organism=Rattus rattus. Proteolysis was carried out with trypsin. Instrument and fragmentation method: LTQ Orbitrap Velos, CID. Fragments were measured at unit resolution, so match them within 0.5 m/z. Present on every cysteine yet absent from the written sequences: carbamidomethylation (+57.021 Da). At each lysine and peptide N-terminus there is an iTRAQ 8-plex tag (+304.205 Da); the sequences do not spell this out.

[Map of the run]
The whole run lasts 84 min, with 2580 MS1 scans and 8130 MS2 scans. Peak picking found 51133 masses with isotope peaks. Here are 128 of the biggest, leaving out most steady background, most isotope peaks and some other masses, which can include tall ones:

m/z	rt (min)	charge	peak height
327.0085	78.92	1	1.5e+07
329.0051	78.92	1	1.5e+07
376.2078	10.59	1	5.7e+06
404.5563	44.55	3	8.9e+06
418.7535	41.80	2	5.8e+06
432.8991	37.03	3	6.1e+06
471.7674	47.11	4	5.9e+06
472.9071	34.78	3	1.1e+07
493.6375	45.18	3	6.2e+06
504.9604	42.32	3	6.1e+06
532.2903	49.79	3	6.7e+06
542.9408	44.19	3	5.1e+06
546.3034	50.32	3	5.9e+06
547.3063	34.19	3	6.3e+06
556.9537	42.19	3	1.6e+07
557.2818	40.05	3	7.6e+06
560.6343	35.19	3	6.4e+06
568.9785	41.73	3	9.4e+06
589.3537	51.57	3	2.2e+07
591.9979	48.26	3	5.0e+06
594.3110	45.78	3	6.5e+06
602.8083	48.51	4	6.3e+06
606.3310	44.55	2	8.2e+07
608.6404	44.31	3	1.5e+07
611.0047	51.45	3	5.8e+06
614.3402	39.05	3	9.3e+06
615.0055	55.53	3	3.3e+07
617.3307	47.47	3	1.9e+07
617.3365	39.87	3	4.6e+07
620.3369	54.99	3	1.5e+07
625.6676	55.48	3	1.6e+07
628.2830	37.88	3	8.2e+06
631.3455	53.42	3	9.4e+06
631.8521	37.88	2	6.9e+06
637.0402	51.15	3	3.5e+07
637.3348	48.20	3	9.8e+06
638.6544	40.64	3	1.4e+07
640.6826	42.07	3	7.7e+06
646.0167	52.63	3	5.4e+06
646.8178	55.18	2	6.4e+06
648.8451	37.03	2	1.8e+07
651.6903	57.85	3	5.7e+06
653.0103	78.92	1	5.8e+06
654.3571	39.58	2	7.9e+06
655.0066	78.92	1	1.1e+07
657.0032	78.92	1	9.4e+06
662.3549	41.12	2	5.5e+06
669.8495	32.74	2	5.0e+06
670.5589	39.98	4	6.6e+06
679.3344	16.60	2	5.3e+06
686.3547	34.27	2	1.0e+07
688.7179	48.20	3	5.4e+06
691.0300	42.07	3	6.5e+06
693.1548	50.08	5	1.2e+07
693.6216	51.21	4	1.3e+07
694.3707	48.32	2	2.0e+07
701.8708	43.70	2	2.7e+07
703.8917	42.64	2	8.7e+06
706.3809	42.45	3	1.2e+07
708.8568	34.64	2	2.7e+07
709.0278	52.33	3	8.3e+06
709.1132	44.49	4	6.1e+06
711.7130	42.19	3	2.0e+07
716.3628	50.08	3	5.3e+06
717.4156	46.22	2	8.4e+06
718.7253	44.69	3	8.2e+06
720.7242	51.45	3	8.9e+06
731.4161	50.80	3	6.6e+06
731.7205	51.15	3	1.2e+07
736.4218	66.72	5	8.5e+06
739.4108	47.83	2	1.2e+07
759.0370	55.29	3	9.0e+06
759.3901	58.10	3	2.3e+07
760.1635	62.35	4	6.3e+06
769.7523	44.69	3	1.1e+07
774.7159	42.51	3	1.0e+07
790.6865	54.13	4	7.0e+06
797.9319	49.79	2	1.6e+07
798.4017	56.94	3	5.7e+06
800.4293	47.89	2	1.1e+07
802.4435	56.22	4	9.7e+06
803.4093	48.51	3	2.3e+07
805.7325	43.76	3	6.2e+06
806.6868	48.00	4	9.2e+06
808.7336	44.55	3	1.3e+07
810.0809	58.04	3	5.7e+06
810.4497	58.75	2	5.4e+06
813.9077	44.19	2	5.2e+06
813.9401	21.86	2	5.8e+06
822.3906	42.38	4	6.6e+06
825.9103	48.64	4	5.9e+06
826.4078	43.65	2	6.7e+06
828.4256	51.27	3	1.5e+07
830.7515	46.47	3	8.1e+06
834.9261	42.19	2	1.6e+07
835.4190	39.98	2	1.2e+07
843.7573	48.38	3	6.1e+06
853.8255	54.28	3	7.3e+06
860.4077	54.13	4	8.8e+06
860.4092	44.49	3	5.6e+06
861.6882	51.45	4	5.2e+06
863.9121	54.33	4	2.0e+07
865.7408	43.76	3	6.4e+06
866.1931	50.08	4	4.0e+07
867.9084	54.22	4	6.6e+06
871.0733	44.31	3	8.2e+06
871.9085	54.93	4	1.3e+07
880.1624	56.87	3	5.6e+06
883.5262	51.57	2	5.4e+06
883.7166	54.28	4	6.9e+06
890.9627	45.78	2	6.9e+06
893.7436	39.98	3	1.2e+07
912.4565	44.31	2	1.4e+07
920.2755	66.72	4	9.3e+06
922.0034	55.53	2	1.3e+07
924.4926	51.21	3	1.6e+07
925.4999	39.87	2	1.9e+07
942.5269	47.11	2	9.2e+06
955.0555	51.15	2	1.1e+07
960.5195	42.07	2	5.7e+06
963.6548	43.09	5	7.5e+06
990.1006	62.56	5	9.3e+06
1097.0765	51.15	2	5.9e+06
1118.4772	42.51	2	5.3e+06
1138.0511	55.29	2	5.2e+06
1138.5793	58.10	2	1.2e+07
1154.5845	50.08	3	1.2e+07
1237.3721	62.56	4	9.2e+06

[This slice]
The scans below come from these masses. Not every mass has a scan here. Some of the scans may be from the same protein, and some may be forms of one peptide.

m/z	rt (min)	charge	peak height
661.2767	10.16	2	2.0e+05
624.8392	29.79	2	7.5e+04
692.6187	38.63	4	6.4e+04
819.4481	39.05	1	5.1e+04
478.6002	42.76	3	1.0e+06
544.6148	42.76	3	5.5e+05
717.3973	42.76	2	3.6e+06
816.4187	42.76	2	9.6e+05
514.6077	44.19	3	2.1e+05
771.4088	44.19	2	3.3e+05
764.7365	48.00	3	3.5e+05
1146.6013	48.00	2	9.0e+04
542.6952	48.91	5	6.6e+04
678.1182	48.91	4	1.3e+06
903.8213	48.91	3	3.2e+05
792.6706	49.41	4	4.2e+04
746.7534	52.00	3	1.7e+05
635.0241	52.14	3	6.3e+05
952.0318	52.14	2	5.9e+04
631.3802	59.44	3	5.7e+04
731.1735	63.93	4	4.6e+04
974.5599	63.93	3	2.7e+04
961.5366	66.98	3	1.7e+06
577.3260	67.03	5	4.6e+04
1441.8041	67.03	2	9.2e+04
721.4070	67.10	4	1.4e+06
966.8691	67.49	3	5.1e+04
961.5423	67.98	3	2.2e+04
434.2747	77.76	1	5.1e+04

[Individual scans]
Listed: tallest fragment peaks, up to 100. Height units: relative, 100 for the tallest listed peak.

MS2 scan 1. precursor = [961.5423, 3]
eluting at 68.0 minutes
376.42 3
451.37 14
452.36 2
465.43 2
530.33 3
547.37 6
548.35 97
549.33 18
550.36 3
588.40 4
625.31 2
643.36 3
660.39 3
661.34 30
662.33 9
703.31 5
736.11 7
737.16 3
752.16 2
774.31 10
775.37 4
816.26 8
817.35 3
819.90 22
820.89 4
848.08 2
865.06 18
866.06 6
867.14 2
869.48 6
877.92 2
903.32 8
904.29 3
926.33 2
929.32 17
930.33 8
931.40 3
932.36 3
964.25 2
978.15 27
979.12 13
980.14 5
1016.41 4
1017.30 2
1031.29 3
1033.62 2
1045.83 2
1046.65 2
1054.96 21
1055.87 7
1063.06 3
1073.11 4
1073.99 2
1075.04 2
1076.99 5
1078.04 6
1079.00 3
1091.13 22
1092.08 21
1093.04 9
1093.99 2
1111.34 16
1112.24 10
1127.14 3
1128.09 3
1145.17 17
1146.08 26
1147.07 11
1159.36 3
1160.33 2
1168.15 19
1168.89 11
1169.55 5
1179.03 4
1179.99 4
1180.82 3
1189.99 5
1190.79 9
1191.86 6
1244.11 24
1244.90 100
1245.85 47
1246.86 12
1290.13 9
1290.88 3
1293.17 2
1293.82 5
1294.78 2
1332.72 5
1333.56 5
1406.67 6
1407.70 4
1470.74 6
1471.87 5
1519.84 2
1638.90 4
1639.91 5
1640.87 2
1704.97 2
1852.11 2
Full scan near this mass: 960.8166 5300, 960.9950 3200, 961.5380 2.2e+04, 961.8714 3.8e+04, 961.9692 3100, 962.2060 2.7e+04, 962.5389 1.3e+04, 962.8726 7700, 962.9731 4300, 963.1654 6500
Hits:
1. ALVDILSEVPESM(ox)FQEILPK - 99%
From: Myb-binding protein 1A (Mybbp1a, O35821, Rattus norvegicus)
Annotated peaks: 1244.90 b9 | 548.35 y2 | 1245.85 b9 M+1 | 661.34 y3 | 819.90 y11(2+) | 1054.96 b16(2+) | 1168.15 b18(2+) | 549.33 y2 M+1 | 1111.34 b17(2+) | 451.37 y1 | 774.31 y4 | 662.33 y3 M+1 | 736.11 b11(2+) | 869.48 y12(2+) | 1470.74 b11 | 703.31 b4 | 1471.87 b11 M+1 | 1639.91 y11 M+1 | 1638.90 y11 | 588.40 b3 | 775.37 y4 M+1 | 530.33 y2-18 | 376.42 b1 | 1852.11 b14 | 1704.97 b13

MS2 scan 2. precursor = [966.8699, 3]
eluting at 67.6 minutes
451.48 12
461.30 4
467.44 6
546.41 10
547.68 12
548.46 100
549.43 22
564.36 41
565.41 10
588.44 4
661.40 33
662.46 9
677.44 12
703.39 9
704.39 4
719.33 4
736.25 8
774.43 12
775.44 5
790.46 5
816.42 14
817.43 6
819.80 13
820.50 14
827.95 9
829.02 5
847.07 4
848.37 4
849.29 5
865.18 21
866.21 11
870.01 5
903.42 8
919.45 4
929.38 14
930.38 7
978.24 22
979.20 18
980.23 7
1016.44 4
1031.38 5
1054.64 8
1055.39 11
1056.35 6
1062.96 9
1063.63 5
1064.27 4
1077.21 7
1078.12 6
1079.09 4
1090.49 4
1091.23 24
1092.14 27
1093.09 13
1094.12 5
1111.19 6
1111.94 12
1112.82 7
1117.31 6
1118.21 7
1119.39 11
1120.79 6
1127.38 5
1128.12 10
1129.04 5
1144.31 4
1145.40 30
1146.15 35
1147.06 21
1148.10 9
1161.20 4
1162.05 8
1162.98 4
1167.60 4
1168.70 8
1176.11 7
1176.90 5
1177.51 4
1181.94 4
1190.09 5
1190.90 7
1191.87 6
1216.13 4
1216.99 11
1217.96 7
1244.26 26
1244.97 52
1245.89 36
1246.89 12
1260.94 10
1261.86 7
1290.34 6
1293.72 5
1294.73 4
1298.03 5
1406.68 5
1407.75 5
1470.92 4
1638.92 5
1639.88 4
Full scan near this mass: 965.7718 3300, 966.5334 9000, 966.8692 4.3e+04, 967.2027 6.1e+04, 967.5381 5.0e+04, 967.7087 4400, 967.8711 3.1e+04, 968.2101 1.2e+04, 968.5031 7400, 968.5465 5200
Hits:
1. ALVDILSEVP(ox)ESM(ox)FQEILPK - 45%
2. ALVDILSEVPESM(ox)FQEILP(ox)K - 15%
3. other - 40%
Localization is not certain.
From: Myb-binding protein 1A (Mybbp1a, O35821, Rattus norvegicus), if the peptide is right
Annotated peaks for the first candidate: 548.46 y2 | 1244.97 b9 | 1245.89 b9 M+1 | 661.40 y3 | 1145.40 b8 | 549.43 y2 M+1 | 929.38 b6 | 816.42 b5 | 451.48 y1 | 774.43 y4 | 1119.39 b17(2+) | 827.95 y11(2+) | 703.39 b4 | 1062.96 b16(2+) | 662.46 y3 M+1 | 903.42 y5 | 1176.11 b18(2+) | 930.38 b6 M+1 | 817.43 b5 M+1 | 775.44 y4 M+1 | 588.44 b3 | 1016.44 b7 | 704.39 b4 M+1 | 461.30 a2

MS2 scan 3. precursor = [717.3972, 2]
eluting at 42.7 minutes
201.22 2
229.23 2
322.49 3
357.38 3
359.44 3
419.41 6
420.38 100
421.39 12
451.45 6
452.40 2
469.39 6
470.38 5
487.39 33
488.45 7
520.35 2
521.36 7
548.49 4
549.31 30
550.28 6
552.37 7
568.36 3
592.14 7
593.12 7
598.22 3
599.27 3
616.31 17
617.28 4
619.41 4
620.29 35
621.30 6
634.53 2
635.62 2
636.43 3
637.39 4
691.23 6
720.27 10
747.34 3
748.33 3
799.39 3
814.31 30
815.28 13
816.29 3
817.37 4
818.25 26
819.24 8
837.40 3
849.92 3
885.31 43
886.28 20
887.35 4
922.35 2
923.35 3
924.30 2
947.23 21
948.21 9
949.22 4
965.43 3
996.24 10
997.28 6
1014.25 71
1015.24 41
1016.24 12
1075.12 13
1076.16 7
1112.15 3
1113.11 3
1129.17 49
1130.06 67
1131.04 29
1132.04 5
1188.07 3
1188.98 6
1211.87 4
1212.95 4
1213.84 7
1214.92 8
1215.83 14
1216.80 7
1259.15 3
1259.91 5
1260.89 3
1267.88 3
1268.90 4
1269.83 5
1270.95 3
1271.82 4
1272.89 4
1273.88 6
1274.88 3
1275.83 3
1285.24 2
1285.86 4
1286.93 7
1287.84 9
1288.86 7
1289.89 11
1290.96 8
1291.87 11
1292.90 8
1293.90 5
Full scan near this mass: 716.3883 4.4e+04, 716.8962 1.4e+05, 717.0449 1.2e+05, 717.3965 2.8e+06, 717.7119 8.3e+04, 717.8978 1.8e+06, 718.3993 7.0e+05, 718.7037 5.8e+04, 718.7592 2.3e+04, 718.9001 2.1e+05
Hits:
1. DEAVVEQIAR - 99%
From: Myb-binding protein 1A (Mybbp1a, O35821, Rattus norvegicus)
Annotated peaks: 420.38 b1 | 1014.25 y9 | 885.31 y8 | 1015.24 y9 M+1 | 620.29 b3 | 487.39 y4 | 814.31 y7 | 549.31 b2 | 818.25 b5 | 947.23 b6 | 886.28 y8 M+1 | 616.31 y5 | 815.28 y7 M+1 | 421.39 b1 M+1 | 996.24 y9-18 | 948.21 b6 M+1 | 819.24 b5 M+1 | 592.14 a3 | 488.45 y4 M+1 | 621.30 b3 M+1 | 550.28 b2 M+1 | 691.23 a4 | 617.28 y5 M+1 | 598.22 y5-18

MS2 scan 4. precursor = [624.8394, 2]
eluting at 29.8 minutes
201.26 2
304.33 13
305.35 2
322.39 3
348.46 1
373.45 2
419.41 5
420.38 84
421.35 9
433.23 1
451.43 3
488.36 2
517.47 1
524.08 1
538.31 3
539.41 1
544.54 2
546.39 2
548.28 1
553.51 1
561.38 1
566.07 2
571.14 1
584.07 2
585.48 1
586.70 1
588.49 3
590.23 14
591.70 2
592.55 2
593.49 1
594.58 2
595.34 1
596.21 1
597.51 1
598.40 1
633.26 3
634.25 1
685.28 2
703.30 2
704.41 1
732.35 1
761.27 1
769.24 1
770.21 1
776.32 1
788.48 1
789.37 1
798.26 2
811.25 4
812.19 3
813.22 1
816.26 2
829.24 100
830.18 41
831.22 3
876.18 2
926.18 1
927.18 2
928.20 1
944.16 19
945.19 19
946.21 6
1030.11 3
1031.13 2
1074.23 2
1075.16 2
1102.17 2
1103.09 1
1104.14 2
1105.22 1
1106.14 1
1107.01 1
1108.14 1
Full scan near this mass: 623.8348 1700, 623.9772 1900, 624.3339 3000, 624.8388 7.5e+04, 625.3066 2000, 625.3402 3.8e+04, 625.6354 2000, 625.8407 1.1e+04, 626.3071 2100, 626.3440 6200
Hits:
1. DPVSIEER - 50%
2. DPVSLEER - 50%
These differ only by I and L, which have the same mass.
From: Eukaryotic translation initiation factor 3 subunit B (Eif3b, Q4G061, Rattus norvegicus)
Annotated peaks for the first candidate: 829.24 y7 | 420.38 b1 | 830.18 y7 M+1 | 945.19 b6 | 304.33 y2 | 421.35 b1 M+1 | 946.21 b6 M+1 | 811.25 y7-18 | 588.49 a3 | 633.26 y5 | 812.19 y7-18 M+1 | 546.39 y4 | 703.30 b4 | 685.28 b4-18 | 704.41 b4 M+1 | 634.25 y5 M+1

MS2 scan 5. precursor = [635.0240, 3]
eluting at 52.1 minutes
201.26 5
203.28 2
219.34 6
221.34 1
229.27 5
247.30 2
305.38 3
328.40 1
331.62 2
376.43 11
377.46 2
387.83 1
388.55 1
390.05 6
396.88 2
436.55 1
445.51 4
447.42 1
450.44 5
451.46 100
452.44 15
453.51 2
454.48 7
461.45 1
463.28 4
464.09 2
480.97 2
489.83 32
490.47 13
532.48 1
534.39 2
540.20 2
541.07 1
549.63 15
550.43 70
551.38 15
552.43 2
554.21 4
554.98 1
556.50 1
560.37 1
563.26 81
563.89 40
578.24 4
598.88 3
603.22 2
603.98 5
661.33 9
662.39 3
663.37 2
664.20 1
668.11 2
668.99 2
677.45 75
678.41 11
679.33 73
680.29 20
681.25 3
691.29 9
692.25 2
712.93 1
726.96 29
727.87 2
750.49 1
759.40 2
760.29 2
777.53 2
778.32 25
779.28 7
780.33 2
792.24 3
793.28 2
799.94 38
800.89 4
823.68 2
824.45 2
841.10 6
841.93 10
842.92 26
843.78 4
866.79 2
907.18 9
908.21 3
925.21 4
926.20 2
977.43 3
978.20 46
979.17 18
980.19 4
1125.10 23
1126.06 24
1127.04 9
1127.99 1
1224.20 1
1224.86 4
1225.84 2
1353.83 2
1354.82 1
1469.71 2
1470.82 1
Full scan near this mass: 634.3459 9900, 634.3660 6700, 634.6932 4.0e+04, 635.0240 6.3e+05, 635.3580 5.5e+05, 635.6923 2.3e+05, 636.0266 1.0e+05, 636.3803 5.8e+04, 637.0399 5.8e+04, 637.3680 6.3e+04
Hits:
1. ASDLTDAFVEVK - 99%
From: C2 calcium-dependent domain containing 5 (C2cd5, A0ABK0LND7, Rattus norvegicus)
Annotated peaks: 451.46 y1 | 563.26 b8(2+) | 677.45 b10(2+) | 679.33 y3 | 550.43 y2 | 978.20 b7 | 489.83 b7(2+) | 726.96 b11(2+) | 778.32 y4 | 680.29 y3 M+1 | 979.17 b7 M+1 | 452.44 y1 M+1 | 551.38 y2 M+1 | 661.33 y3-18 | 907.18 b6 | 691.29 b4 | 779.28 y4 M+1 | 554.21 b8-18(2+) | 578.24 b3 | 792.24 b5 | 908.21 b6 M+1 | 692.25 b4 M+1 | 793.28 b5 M+1

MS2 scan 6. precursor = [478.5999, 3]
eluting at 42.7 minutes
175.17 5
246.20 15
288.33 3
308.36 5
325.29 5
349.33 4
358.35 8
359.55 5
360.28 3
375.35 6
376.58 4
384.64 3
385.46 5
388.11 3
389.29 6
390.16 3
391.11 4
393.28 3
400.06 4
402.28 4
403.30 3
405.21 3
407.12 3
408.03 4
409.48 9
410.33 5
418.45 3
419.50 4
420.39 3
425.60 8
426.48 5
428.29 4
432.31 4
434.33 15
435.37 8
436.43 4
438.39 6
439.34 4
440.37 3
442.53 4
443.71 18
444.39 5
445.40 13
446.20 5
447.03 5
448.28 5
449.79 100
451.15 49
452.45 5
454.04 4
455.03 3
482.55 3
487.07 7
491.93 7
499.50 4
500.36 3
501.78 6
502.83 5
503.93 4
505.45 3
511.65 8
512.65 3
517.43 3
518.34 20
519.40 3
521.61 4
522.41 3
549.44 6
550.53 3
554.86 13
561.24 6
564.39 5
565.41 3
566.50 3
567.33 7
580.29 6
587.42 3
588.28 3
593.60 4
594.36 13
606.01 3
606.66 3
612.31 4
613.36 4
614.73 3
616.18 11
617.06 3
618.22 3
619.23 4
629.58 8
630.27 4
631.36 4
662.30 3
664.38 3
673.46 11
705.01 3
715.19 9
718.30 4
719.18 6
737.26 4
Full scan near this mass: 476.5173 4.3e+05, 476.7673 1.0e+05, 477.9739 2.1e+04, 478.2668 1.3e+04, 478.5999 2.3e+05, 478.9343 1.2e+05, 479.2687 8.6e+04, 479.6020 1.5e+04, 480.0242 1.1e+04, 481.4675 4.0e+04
Hits:
1. DEAVVEQIAR - 90%
From: Myb-binding protein 1A (Mybbp1a, O35821, Rattus norvegicus)
Annotated peaks: 443.71 y8(2+) | 246.20 y2 | 434.33 y8-18(2+) | 616.18 y5 | 409.48 b5(2+) | 715.19 y6 | 617.06 y5 M+1

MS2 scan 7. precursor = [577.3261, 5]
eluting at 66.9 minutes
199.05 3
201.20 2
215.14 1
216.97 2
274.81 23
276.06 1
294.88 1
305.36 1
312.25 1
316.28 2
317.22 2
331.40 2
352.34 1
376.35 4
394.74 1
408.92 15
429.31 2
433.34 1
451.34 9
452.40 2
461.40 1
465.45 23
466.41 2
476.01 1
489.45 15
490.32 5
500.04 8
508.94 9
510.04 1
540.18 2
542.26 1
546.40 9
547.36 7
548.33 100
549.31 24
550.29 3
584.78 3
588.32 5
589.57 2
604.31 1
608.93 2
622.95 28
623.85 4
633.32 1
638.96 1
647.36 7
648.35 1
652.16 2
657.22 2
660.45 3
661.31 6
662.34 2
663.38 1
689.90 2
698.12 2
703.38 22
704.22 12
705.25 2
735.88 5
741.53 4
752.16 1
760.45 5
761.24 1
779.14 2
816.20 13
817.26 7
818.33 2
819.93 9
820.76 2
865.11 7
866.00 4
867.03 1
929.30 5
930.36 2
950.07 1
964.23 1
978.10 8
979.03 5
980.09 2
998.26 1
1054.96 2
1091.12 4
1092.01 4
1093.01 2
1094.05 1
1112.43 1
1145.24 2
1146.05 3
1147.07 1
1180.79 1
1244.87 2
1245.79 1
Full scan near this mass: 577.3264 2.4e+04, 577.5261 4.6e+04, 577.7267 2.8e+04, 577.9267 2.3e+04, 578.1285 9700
Same neutral mass as scan 1, at another charge. Recurring here: that scan's b4, b9, b11(2+), b16(2+), y1, y2, y3 and y11(2+).
Hits:
1. ALVDILSEVPESM(ox)FQEILPK - 99%
From: Myb-binding protein 1A (Mybbp1a, O35821, Rattus norvegicus)
Annotated peaks: 548.33 y2 | 622.95 b9(2+) | 549.31 y2 M+1 | 274.81 y2(2+) | 465.45 b6(2+) | 703.38 b4 | 489.45 b2 | 408.92 b5(2+) | 704.22 b4 M+1 | 451.34 y1 | 819.93 y11(2+) | 508.94 b7(2+) | 661.31 y3 | 588.32 b3 | 490.32 b2 M+1 | 735.88 b11(2+) | 376.35 b1 | 1054.96 b16(2+) | 1244.87 b9 | 331.40 y3(2+) | 662.34 y3 M+1 | 1245.79 b9 M+1

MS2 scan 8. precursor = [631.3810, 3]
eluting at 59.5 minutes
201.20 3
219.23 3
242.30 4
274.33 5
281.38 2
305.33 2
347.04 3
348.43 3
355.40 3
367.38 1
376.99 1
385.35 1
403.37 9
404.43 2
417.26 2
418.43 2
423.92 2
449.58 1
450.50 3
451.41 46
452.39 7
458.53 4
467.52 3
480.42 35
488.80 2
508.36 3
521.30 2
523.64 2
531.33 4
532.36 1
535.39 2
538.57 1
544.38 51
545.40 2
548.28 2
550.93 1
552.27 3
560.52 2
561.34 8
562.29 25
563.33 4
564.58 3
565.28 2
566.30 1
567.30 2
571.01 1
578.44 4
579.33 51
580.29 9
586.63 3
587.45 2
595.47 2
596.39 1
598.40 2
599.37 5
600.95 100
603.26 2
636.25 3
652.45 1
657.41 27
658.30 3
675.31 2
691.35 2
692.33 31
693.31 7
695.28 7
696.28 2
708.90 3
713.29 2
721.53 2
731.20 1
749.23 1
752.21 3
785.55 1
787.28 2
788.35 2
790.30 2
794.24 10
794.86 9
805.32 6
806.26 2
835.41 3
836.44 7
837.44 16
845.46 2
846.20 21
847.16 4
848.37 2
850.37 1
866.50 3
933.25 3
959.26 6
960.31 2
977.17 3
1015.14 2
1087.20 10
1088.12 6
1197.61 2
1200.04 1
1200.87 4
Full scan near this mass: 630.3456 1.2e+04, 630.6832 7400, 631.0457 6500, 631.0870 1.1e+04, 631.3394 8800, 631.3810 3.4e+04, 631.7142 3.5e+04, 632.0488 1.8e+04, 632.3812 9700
Hits:
1. TDDPLLQLLQK - 99%
From: m7GpppX diphosphatase (Dcps, Q8K4F7, Rattus norvegicus)
Annotated peaks: 600.95 b8(2+) | 544.38 b7(2+) | 579.33 y2 | 451.41 y1 | 480.42 b6(2+) | 692.33 y3 | 657.41 b9(2+) | 562.29 y2-17 | 846.20 b5 | 1087.20 b7 | 403.37 y4(2+) | 561.34 y2-18 | 452.39 y1 M+1 | 693.31 y3 M+1 | 1088.12 b7 M+1 | 959.26 b6 | 805.32 y4 | 847.16 b5 M+1 | 563.33 y2-17 M+1 | 636.25 b3 | 960.31 b6 M+1 | 523.64 y6(2+) | 806.26 y4 M+1

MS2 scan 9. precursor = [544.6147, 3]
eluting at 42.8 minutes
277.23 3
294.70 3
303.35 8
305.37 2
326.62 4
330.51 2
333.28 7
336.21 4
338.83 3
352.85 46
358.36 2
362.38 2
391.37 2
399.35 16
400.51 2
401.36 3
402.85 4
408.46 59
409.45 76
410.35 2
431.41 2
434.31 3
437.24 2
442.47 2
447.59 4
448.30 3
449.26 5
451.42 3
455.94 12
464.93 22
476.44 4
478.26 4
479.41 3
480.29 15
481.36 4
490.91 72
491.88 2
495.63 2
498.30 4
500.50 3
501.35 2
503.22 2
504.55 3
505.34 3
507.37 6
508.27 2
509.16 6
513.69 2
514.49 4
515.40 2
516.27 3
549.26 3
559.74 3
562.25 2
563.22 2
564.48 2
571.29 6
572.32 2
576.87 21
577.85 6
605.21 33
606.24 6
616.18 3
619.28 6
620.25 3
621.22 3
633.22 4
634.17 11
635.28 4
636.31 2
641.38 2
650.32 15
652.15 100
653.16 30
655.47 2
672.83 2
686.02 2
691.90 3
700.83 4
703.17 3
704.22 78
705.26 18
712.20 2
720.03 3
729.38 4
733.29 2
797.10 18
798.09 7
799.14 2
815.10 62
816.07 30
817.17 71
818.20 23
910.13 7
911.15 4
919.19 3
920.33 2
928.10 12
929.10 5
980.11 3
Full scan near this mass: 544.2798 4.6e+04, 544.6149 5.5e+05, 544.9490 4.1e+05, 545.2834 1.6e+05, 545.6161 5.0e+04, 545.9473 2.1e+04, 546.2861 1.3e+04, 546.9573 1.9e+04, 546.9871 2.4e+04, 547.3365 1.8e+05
Hits:
1. GNEVLYN(deam)GFTGR - 95%
From: DNA-directed RNA polymerase subunit beta (Polr2b, A6JCV0, Rattus norvegicus)
Annotated peaks: 652.15 y6 | 704.22 b4 | 490.91 b6(2+) | 817.17 b5 | 815.10 y7 | 408.46 y7(2+) | 352.85 b4(2+) | 605.21 b3 | 816.07 y7 M+1 | 653.16 y6 M+1 | 818.20 b5 M+1 | 464.93 y8(2+) | 576.87 b8(2+) | 705.26 b4 M+1 | 399.35 y7-18(2+) or y7-17(2+) | 480.29 y4 | 650.32 b9(2+) | 928.10 y8 | 455.94 y8-18(2+) or y8-17(2+) | 634.17 y6-18 | 606.24 b3 M+1 | 929.10 y8 M+1 | 481.36 y4 M+1 | 635.28 y6-18 M+1

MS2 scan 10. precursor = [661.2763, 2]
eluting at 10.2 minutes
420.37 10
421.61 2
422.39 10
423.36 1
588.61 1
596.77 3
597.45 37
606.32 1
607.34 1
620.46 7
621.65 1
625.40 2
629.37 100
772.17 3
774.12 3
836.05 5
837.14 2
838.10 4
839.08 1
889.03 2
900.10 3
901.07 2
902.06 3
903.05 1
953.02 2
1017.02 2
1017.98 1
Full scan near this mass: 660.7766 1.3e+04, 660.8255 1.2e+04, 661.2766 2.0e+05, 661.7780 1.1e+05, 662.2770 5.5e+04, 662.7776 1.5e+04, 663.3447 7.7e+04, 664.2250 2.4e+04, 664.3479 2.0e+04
Hits:
1. DM(ox)AM(ox)DSCR - 90%
From: Multifunctional procollagen lysine hydroxylase and glycosyltransferase LH3 (Plod3, Q5U367, Rattus norvegicus)
Annotated peaks: 422.39 y3 | 420.37 b1 | 620.46 b3-18 | 900.10 b5 | 901.07 b5 M+1 | 423.36 y3 M+1 | 621.65 b3-18 M+1

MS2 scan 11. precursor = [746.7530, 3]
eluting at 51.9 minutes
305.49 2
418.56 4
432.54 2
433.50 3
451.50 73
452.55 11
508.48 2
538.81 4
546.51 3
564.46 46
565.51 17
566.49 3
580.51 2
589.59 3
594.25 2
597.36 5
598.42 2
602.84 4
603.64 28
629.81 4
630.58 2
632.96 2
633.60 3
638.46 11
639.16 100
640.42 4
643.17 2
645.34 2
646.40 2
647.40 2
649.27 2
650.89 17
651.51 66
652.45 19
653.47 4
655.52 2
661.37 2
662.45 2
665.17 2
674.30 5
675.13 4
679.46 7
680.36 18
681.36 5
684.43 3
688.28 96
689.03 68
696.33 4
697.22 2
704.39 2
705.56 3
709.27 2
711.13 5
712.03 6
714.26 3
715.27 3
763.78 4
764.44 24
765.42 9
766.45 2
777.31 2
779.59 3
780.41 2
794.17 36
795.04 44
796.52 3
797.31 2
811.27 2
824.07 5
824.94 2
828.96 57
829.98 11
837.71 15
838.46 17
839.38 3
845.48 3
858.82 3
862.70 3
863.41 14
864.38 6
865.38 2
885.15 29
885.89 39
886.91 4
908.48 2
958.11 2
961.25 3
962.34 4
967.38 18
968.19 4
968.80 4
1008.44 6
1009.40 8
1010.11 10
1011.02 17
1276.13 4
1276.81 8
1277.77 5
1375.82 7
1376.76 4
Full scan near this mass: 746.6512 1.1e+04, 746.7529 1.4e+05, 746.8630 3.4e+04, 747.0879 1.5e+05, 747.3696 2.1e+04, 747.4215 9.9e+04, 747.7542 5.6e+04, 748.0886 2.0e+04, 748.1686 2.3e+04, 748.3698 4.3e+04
Hits:
1. LM(ox)DPPSDEAVVLSIK - 99%
From: ATP-dependent DNA/RNA helicase DHX36 (Dhx36, D4A2Z8, Rattus norvegicus)
Annotated peaks: 639.16 b9(2+) | 688.28 b10(2+) | 451.50 y1 | 651.51 y3 | 564.46 y2 | 885.89 b14-18(2+) | 794.17 b12(2+) | 603.64 b8(2+) | 764.44 y4 | 680.36 b3 | 837.71 y13(2+) | 863.41 y5 | 452.55 y1 M+1 | 765.42 y4 M+1 | 1276.81 b9 | 1375.82 b10 | 864.38 y5 M+1 | 681.36 b3 M+1 | 1376.76 b10 M+1

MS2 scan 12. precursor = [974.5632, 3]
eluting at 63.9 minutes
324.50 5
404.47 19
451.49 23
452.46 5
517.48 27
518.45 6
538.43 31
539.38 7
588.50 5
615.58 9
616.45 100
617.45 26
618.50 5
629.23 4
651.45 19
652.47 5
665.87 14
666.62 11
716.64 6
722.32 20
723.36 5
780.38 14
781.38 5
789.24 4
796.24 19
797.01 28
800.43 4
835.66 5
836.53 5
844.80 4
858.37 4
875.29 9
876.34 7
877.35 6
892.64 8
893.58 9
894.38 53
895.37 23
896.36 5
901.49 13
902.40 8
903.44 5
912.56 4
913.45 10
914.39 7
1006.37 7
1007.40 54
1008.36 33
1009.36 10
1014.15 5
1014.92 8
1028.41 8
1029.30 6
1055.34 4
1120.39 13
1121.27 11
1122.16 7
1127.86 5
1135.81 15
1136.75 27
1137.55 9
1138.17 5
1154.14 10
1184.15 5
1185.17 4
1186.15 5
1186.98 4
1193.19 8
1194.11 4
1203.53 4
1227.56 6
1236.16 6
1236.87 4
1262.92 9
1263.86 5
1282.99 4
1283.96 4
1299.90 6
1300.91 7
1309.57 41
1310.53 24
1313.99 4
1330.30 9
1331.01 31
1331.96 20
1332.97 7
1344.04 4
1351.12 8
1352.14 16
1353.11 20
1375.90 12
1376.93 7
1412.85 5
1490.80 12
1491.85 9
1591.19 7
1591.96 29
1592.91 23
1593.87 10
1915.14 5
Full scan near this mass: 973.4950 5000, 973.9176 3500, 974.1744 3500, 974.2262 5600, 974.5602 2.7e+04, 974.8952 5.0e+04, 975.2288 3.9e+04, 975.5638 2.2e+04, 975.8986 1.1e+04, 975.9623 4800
Hits:
1. VLVPSLDSM(ox)LDTPLIINELSK - 99%
From: Phospholipid-transporting ATPase ABCA3 (Abca3, A0A0G2K1Q8, Rattus norvegicus)
Annotated peaks: 616.45 b3 | 1007.40 y6 | 894.38 y5 | 1008.36 y6 M+1 | 538.43 y2 | 1331.01 y9 | 1591.96 b12 | 517.48 b2 | 617.45 b3 M+1 | 451.49 y1 | 895.37 y5 M+1 | 1592.91 b12 M+1 | 1331.96 y9 M+1 | 651.45 y3 | 404.47 b1 | 780.38 y4 | 901.49 b14(2+) | 1375.90 b10 | 1490.80 b11 | 913.45 b6 | 1262.92 b9 | 1491.85 b11 M+1 | 1014.92 b16(2+) | 892.64 b14-18(2+) | 539.38 y2 M+1 | 914.39 b6 M+1 | 1376.93 b10 M+1 | 518.45 b2 M+1 | 716.64 y10(2+) | 781.38 y4 M+1 | 652.47 y3 M+1 | 1263.86 b9 M+1 | 588.50 a3 | 452.46 y1 M+1 | 1915.14 b15 | 800.43 b5 | 1203.53 y19(2+)

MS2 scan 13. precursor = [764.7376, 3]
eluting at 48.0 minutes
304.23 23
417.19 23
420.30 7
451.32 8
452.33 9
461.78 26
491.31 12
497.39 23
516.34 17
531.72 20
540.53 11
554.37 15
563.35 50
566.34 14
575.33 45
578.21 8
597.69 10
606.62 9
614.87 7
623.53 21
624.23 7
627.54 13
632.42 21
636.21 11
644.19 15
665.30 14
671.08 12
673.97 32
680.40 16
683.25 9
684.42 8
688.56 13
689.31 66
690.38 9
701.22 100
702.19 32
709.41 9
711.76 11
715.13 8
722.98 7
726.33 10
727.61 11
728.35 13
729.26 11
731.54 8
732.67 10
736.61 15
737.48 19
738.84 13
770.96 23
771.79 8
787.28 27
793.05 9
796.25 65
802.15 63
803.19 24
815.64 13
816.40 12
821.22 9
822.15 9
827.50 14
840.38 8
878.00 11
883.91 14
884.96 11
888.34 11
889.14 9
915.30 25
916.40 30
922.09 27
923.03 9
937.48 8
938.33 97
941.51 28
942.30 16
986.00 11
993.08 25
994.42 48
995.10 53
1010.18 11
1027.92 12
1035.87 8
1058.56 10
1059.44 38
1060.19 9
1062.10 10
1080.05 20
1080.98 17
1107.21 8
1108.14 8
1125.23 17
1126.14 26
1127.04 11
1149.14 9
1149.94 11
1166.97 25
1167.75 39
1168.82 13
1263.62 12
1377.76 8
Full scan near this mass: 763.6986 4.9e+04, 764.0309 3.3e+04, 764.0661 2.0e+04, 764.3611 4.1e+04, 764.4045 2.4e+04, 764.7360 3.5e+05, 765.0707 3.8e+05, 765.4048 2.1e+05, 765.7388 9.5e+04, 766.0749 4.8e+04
Hits:
1. DASSQEASSPLLTGQVLER - 99%
From: Conserved oligomeric Golgi complex subunit 2 (Cog2, A6KJ08, Rattus norvegicus)
Annotated peaks: 701.22 y6 | 938.33 b16(2+) | 689.31 b11(2+) | 796.25 b13(2+) | 802.15 y7 | 995.10 b17(2+) | 563.35 y10(2+) | 575.33 b9-18(2+) | 1059.44 b18(2+) | 702.19 y6 M+1 | 915.30 y8 | 803.19 y7 M+1 | 417.19 y3 | 644.19 y5 | 665.30 b4 | 606.62 y11(2+) | 578.21 b3 | 937.48 y18(2+) | 1377.76 b11 | 420.30 b1

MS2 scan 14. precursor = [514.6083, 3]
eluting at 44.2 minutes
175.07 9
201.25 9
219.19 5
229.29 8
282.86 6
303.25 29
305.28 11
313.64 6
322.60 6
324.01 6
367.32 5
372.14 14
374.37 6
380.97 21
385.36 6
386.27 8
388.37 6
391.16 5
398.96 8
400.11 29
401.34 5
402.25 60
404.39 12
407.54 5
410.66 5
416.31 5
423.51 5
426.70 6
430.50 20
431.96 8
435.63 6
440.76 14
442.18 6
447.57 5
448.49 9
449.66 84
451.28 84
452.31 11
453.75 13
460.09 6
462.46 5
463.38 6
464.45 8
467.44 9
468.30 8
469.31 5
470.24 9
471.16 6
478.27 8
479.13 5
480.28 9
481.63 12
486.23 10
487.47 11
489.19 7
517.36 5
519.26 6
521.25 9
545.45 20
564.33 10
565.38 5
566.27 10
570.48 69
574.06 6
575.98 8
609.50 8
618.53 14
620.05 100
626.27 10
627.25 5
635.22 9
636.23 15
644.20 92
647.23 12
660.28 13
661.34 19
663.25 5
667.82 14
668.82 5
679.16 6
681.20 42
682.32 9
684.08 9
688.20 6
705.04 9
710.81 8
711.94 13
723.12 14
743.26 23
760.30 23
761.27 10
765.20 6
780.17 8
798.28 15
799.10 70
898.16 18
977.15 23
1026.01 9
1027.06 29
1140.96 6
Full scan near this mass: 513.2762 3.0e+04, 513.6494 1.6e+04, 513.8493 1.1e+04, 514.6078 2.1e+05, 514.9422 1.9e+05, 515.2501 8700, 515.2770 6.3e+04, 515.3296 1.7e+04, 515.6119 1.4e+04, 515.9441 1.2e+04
Hits:
1. SEDYVELVQR - 99%
From: Multifunctional procollagen lysine hydroxylase and glycosyltransferase LH3 (Plod3, Q5U367, Rattus norvegicus)
Annotated peaks: 620.05 b8(2+) | 644.20 y5 | 449.66 b5(2+) | 799.10 b4 | 570.48 b7(2+) | 402.25 y3 | 743.26 y6 | 898.16 b5 | 636.23 b3 | 372.14 y6(2+) | 440.76 b5-18(2+) | 453.75 y7(2+) | 521.25 b2 | 175.07 y1 | 684.08 b9(2+) | 322.60 y5(2+)

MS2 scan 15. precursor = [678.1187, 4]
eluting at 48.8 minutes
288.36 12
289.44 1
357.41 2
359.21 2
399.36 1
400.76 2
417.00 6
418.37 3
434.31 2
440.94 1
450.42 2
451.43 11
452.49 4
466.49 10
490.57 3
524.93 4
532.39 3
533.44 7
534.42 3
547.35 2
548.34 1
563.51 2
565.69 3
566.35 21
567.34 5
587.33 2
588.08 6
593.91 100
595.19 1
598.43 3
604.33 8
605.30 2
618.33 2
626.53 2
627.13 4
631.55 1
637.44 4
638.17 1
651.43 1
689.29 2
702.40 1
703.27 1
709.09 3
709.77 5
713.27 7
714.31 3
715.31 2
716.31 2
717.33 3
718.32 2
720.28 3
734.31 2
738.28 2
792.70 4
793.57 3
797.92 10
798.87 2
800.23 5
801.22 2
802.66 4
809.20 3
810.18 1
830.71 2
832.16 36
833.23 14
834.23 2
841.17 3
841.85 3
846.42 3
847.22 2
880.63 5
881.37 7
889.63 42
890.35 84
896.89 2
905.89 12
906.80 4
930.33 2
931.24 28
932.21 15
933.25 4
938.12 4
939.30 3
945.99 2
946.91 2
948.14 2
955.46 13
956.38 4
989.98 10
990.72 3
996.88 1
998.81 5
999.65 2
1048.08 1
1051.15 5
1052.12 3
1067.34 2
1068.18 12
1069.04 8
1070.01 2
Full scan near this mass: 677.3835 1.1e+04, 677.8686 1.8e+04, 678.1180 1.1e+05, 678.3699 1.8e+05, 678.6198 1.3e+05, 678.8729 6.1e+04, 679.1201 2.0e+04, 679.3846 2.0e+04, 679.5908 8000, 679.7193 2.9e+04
Hits:
1. EVALDVPSPDRTPEVSFDK - 99%
From: Complex I intermediate-associated protein 30, mitochondrial (Ndufaf1, A6HPG9, Rattus norvegicus)
Annotated peaks: 593.91 y13(3+) | 890.35 y13(2+) | 566.35 y2 | 955.46 b15(2+) | 905.89 b14(2+) | 451.43 y1 | 797.92 y11(2+) | 466.49 b6(2+) | 989.98 b16-18(2+) | 604.33 b3 | 713.27 y3 | 533.44 b2 | 567.34 y2 M+1 | 452.49 y1 M+1 | 717.33 b4 | 714.31 y3 M+1 | 534.42 b2 M+1 | 605.30 b3 M+1 | 718.32 b4 M+1

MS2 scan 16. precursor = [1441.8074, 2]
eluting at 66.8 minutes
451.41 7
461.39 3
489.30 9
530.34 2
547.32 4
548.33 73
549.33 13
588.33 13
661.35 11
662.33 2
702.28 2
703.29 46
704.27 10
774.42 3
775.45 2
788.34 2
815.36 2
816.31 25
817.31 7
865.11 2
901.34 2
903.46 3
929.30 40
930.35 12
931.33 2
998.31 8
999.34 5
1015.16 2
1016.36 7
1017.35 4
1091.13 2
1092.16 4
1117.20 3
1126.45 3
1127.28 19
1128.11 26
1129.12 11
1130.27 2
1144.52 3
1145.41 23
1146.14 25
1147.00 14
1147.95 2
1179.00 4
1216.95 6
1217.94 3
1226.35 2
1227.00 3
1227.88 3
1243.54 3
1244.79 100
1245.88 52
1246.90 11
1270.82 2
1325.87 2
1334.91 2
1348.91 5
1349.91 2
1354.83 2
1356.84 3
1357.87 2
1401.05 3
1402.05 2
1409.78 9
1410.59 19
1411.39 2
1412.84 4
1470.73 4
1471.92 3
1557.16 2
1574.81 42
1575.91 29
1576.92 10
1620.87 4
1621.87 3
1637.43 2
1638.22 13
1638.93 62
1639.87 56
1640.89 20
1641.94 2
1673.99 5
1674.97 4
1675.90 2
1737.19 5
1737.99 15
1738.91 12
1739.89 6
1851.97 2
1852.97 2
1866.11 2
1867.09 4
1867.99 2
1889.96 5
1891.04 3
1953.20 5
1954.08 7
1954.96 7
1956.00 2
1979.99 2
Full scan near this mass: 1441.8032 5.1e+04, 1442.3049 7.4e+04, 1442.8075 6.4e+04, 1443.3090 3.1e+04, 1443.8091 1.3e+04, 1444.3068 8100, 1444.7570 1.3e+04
The same neutral mass as scan 1, at another charge. Recurring here: that scan's b9, b11, b14, y1, y2, y3, y4 and y11.
Hits:
1. ALVDILSEVPESM(ox)FQEILPK - 99%
From: Myb-binding protein 1A (Mybbp1a, O35821, Rattus norvegicus)
Annotated peaks: 1244.79 b9 | 548.33 y2 | 1638.93 y11 | 1639.87 y11 M+1 | 1245.88 b9 M+1 | 703.29 b4 | 929.30 b6 | 816.31 b5 | 1145.41 b8 | 1737.99 y12 | 549.33 y2 M+1 | 588.33 b3 | 930.35 b6 M+1 | 1738.91 y12 M+1 | 661.35 y3 | 704.27 b4 M+1 | 489.30 b2 | 1954.08 y14 | 817.31 b5 M+1 | 1954.96 y14 M+1 | 451.41 y1 | 1412.84 y9 | 1867.09 y13 | 1470.73 b11 | 1620.87 y11-18 | 461.39 a2 | 774.42 y4 | 903.46 y5 | 1471.92 b11 M+1 | 1852.97 b14 M+1 | 530.34 y2-18 | 662.33 y3 M+1 | 1867.99 y13 M+1 | 1851.97 b14 | 1979.99 b15

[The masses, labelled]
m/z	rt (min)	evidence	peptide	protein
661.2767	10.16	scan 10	DM(ox)AM(ox)DSCR	Plod3
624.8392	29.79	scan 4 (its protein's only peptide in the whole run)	DPVSIEER (I or L uncertain)	Eif3b (rests on one peptide)
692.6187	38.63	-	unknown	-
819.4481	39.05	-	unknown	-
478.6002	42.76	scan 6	DEAVVEQIAR	Mybbp1a
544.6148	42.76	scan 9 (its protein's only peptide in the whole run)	GNEVLYN(deam)GFTGR	Polr2b (rests on one peptide)
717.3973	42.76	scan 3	DEAVVEQIAR	Mybbp1a
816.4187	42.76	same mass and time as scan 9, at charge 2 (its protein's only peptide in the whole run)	GNEVLYN(deam)GFTGR	Polr2b (rests on one peptide)
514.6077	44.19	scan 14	SEDYVELVQR	Plod3
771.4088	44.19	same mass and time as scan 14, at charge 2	SEDYVELVQR	Plod3
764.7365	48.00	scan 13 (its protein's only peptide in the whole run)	DASSQEASSPLLTGQVLER	Cog2 (rests on one peptide)
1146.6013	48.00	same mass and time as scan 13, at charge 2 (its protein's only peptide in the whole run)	DASSQEASSPLLTGQVLER	Cog2 (rests on one peptide)
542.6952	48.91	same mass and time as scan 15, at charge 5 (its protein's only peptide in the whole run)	EVALDVPSPDRTPEVSFDK	Ndufaf1 (rests on one peptide)
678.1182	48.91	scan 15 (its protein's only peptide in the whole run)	EVALDVPSPDRTPEVSFDK	Ndufaf1 (rests on one peptide)
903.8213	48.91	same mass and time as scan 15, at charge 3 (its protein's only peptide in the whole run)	EVALDVPSPDRTPEVSFDK	Ndufaf1 (rests on one peptide)
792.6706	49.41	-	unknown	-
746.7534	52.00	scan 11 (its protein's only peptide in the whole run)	LM(ox)DPPSDEAVVLSIK	Dhx36 (rests on one peptide)
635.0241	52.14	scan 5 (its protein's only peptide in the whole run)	ASDLTDAFVEVK	C2cd5 (rests on one peptide)
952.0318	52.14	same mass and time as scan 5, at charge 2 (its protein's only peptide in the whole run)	ASDLTDAFVEVK	C2cd5 (rests on one peptide)
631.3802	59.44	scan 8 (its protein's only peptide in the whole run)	TDDPLLQLLQK	Dcps (rests on one peptide)
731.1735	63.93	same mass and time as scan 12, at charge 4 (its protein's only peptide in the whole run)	VLVPSLDSM(ox)LDTPLIINELSK	Abca3 (rests on one peptide)
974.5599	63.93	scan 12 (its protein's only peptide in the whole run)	VLVPSLDSM(ox)LDTPLIINELSK	Abca3 (rests on one peptide)
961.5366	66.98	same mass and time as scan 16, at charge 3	ALVDILSEVPESM(ox)FQEILPK	Mybbp1a
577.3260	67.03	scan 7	ALVDILSEVPESM(ox)FQEILPK	Mybbp1a
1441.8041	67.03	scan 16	ALVDILSEVPESM(ox)FQEILPK	Mybbp1a
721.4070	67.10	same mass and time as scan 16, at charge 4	ALVDILSEVPESM(ox)FQEILPK	Mybbp1a
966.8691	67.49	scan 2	ALVDILSEVP(ox)ESM(ox)FQEILPK (only a guess)	Mybbp1a, if the peptide is right
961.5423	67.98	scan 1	ALVDILSEVPESM(ox)FQEILPK	Mybbp1a
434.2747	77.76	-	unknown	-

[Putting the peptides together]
- Scans 1, 3, 6, 7 and 16: 2 peptides of Myb-binding protein 1A (Mybbp1a, O35821, Rattus norvegicus). These scans cover residues 178-197 and 466-475 of its 1344 residues. Scan 2 may belong here too.
- Scans 10 and 14: 2 peptides of Multifunctional procollagen lysine hydroxylase and glycosyltransferase LH3 (Plod3, Q5U367, Rattus norvegicus). These scans cover residues 376-383 and 444-453 of its 741 residues.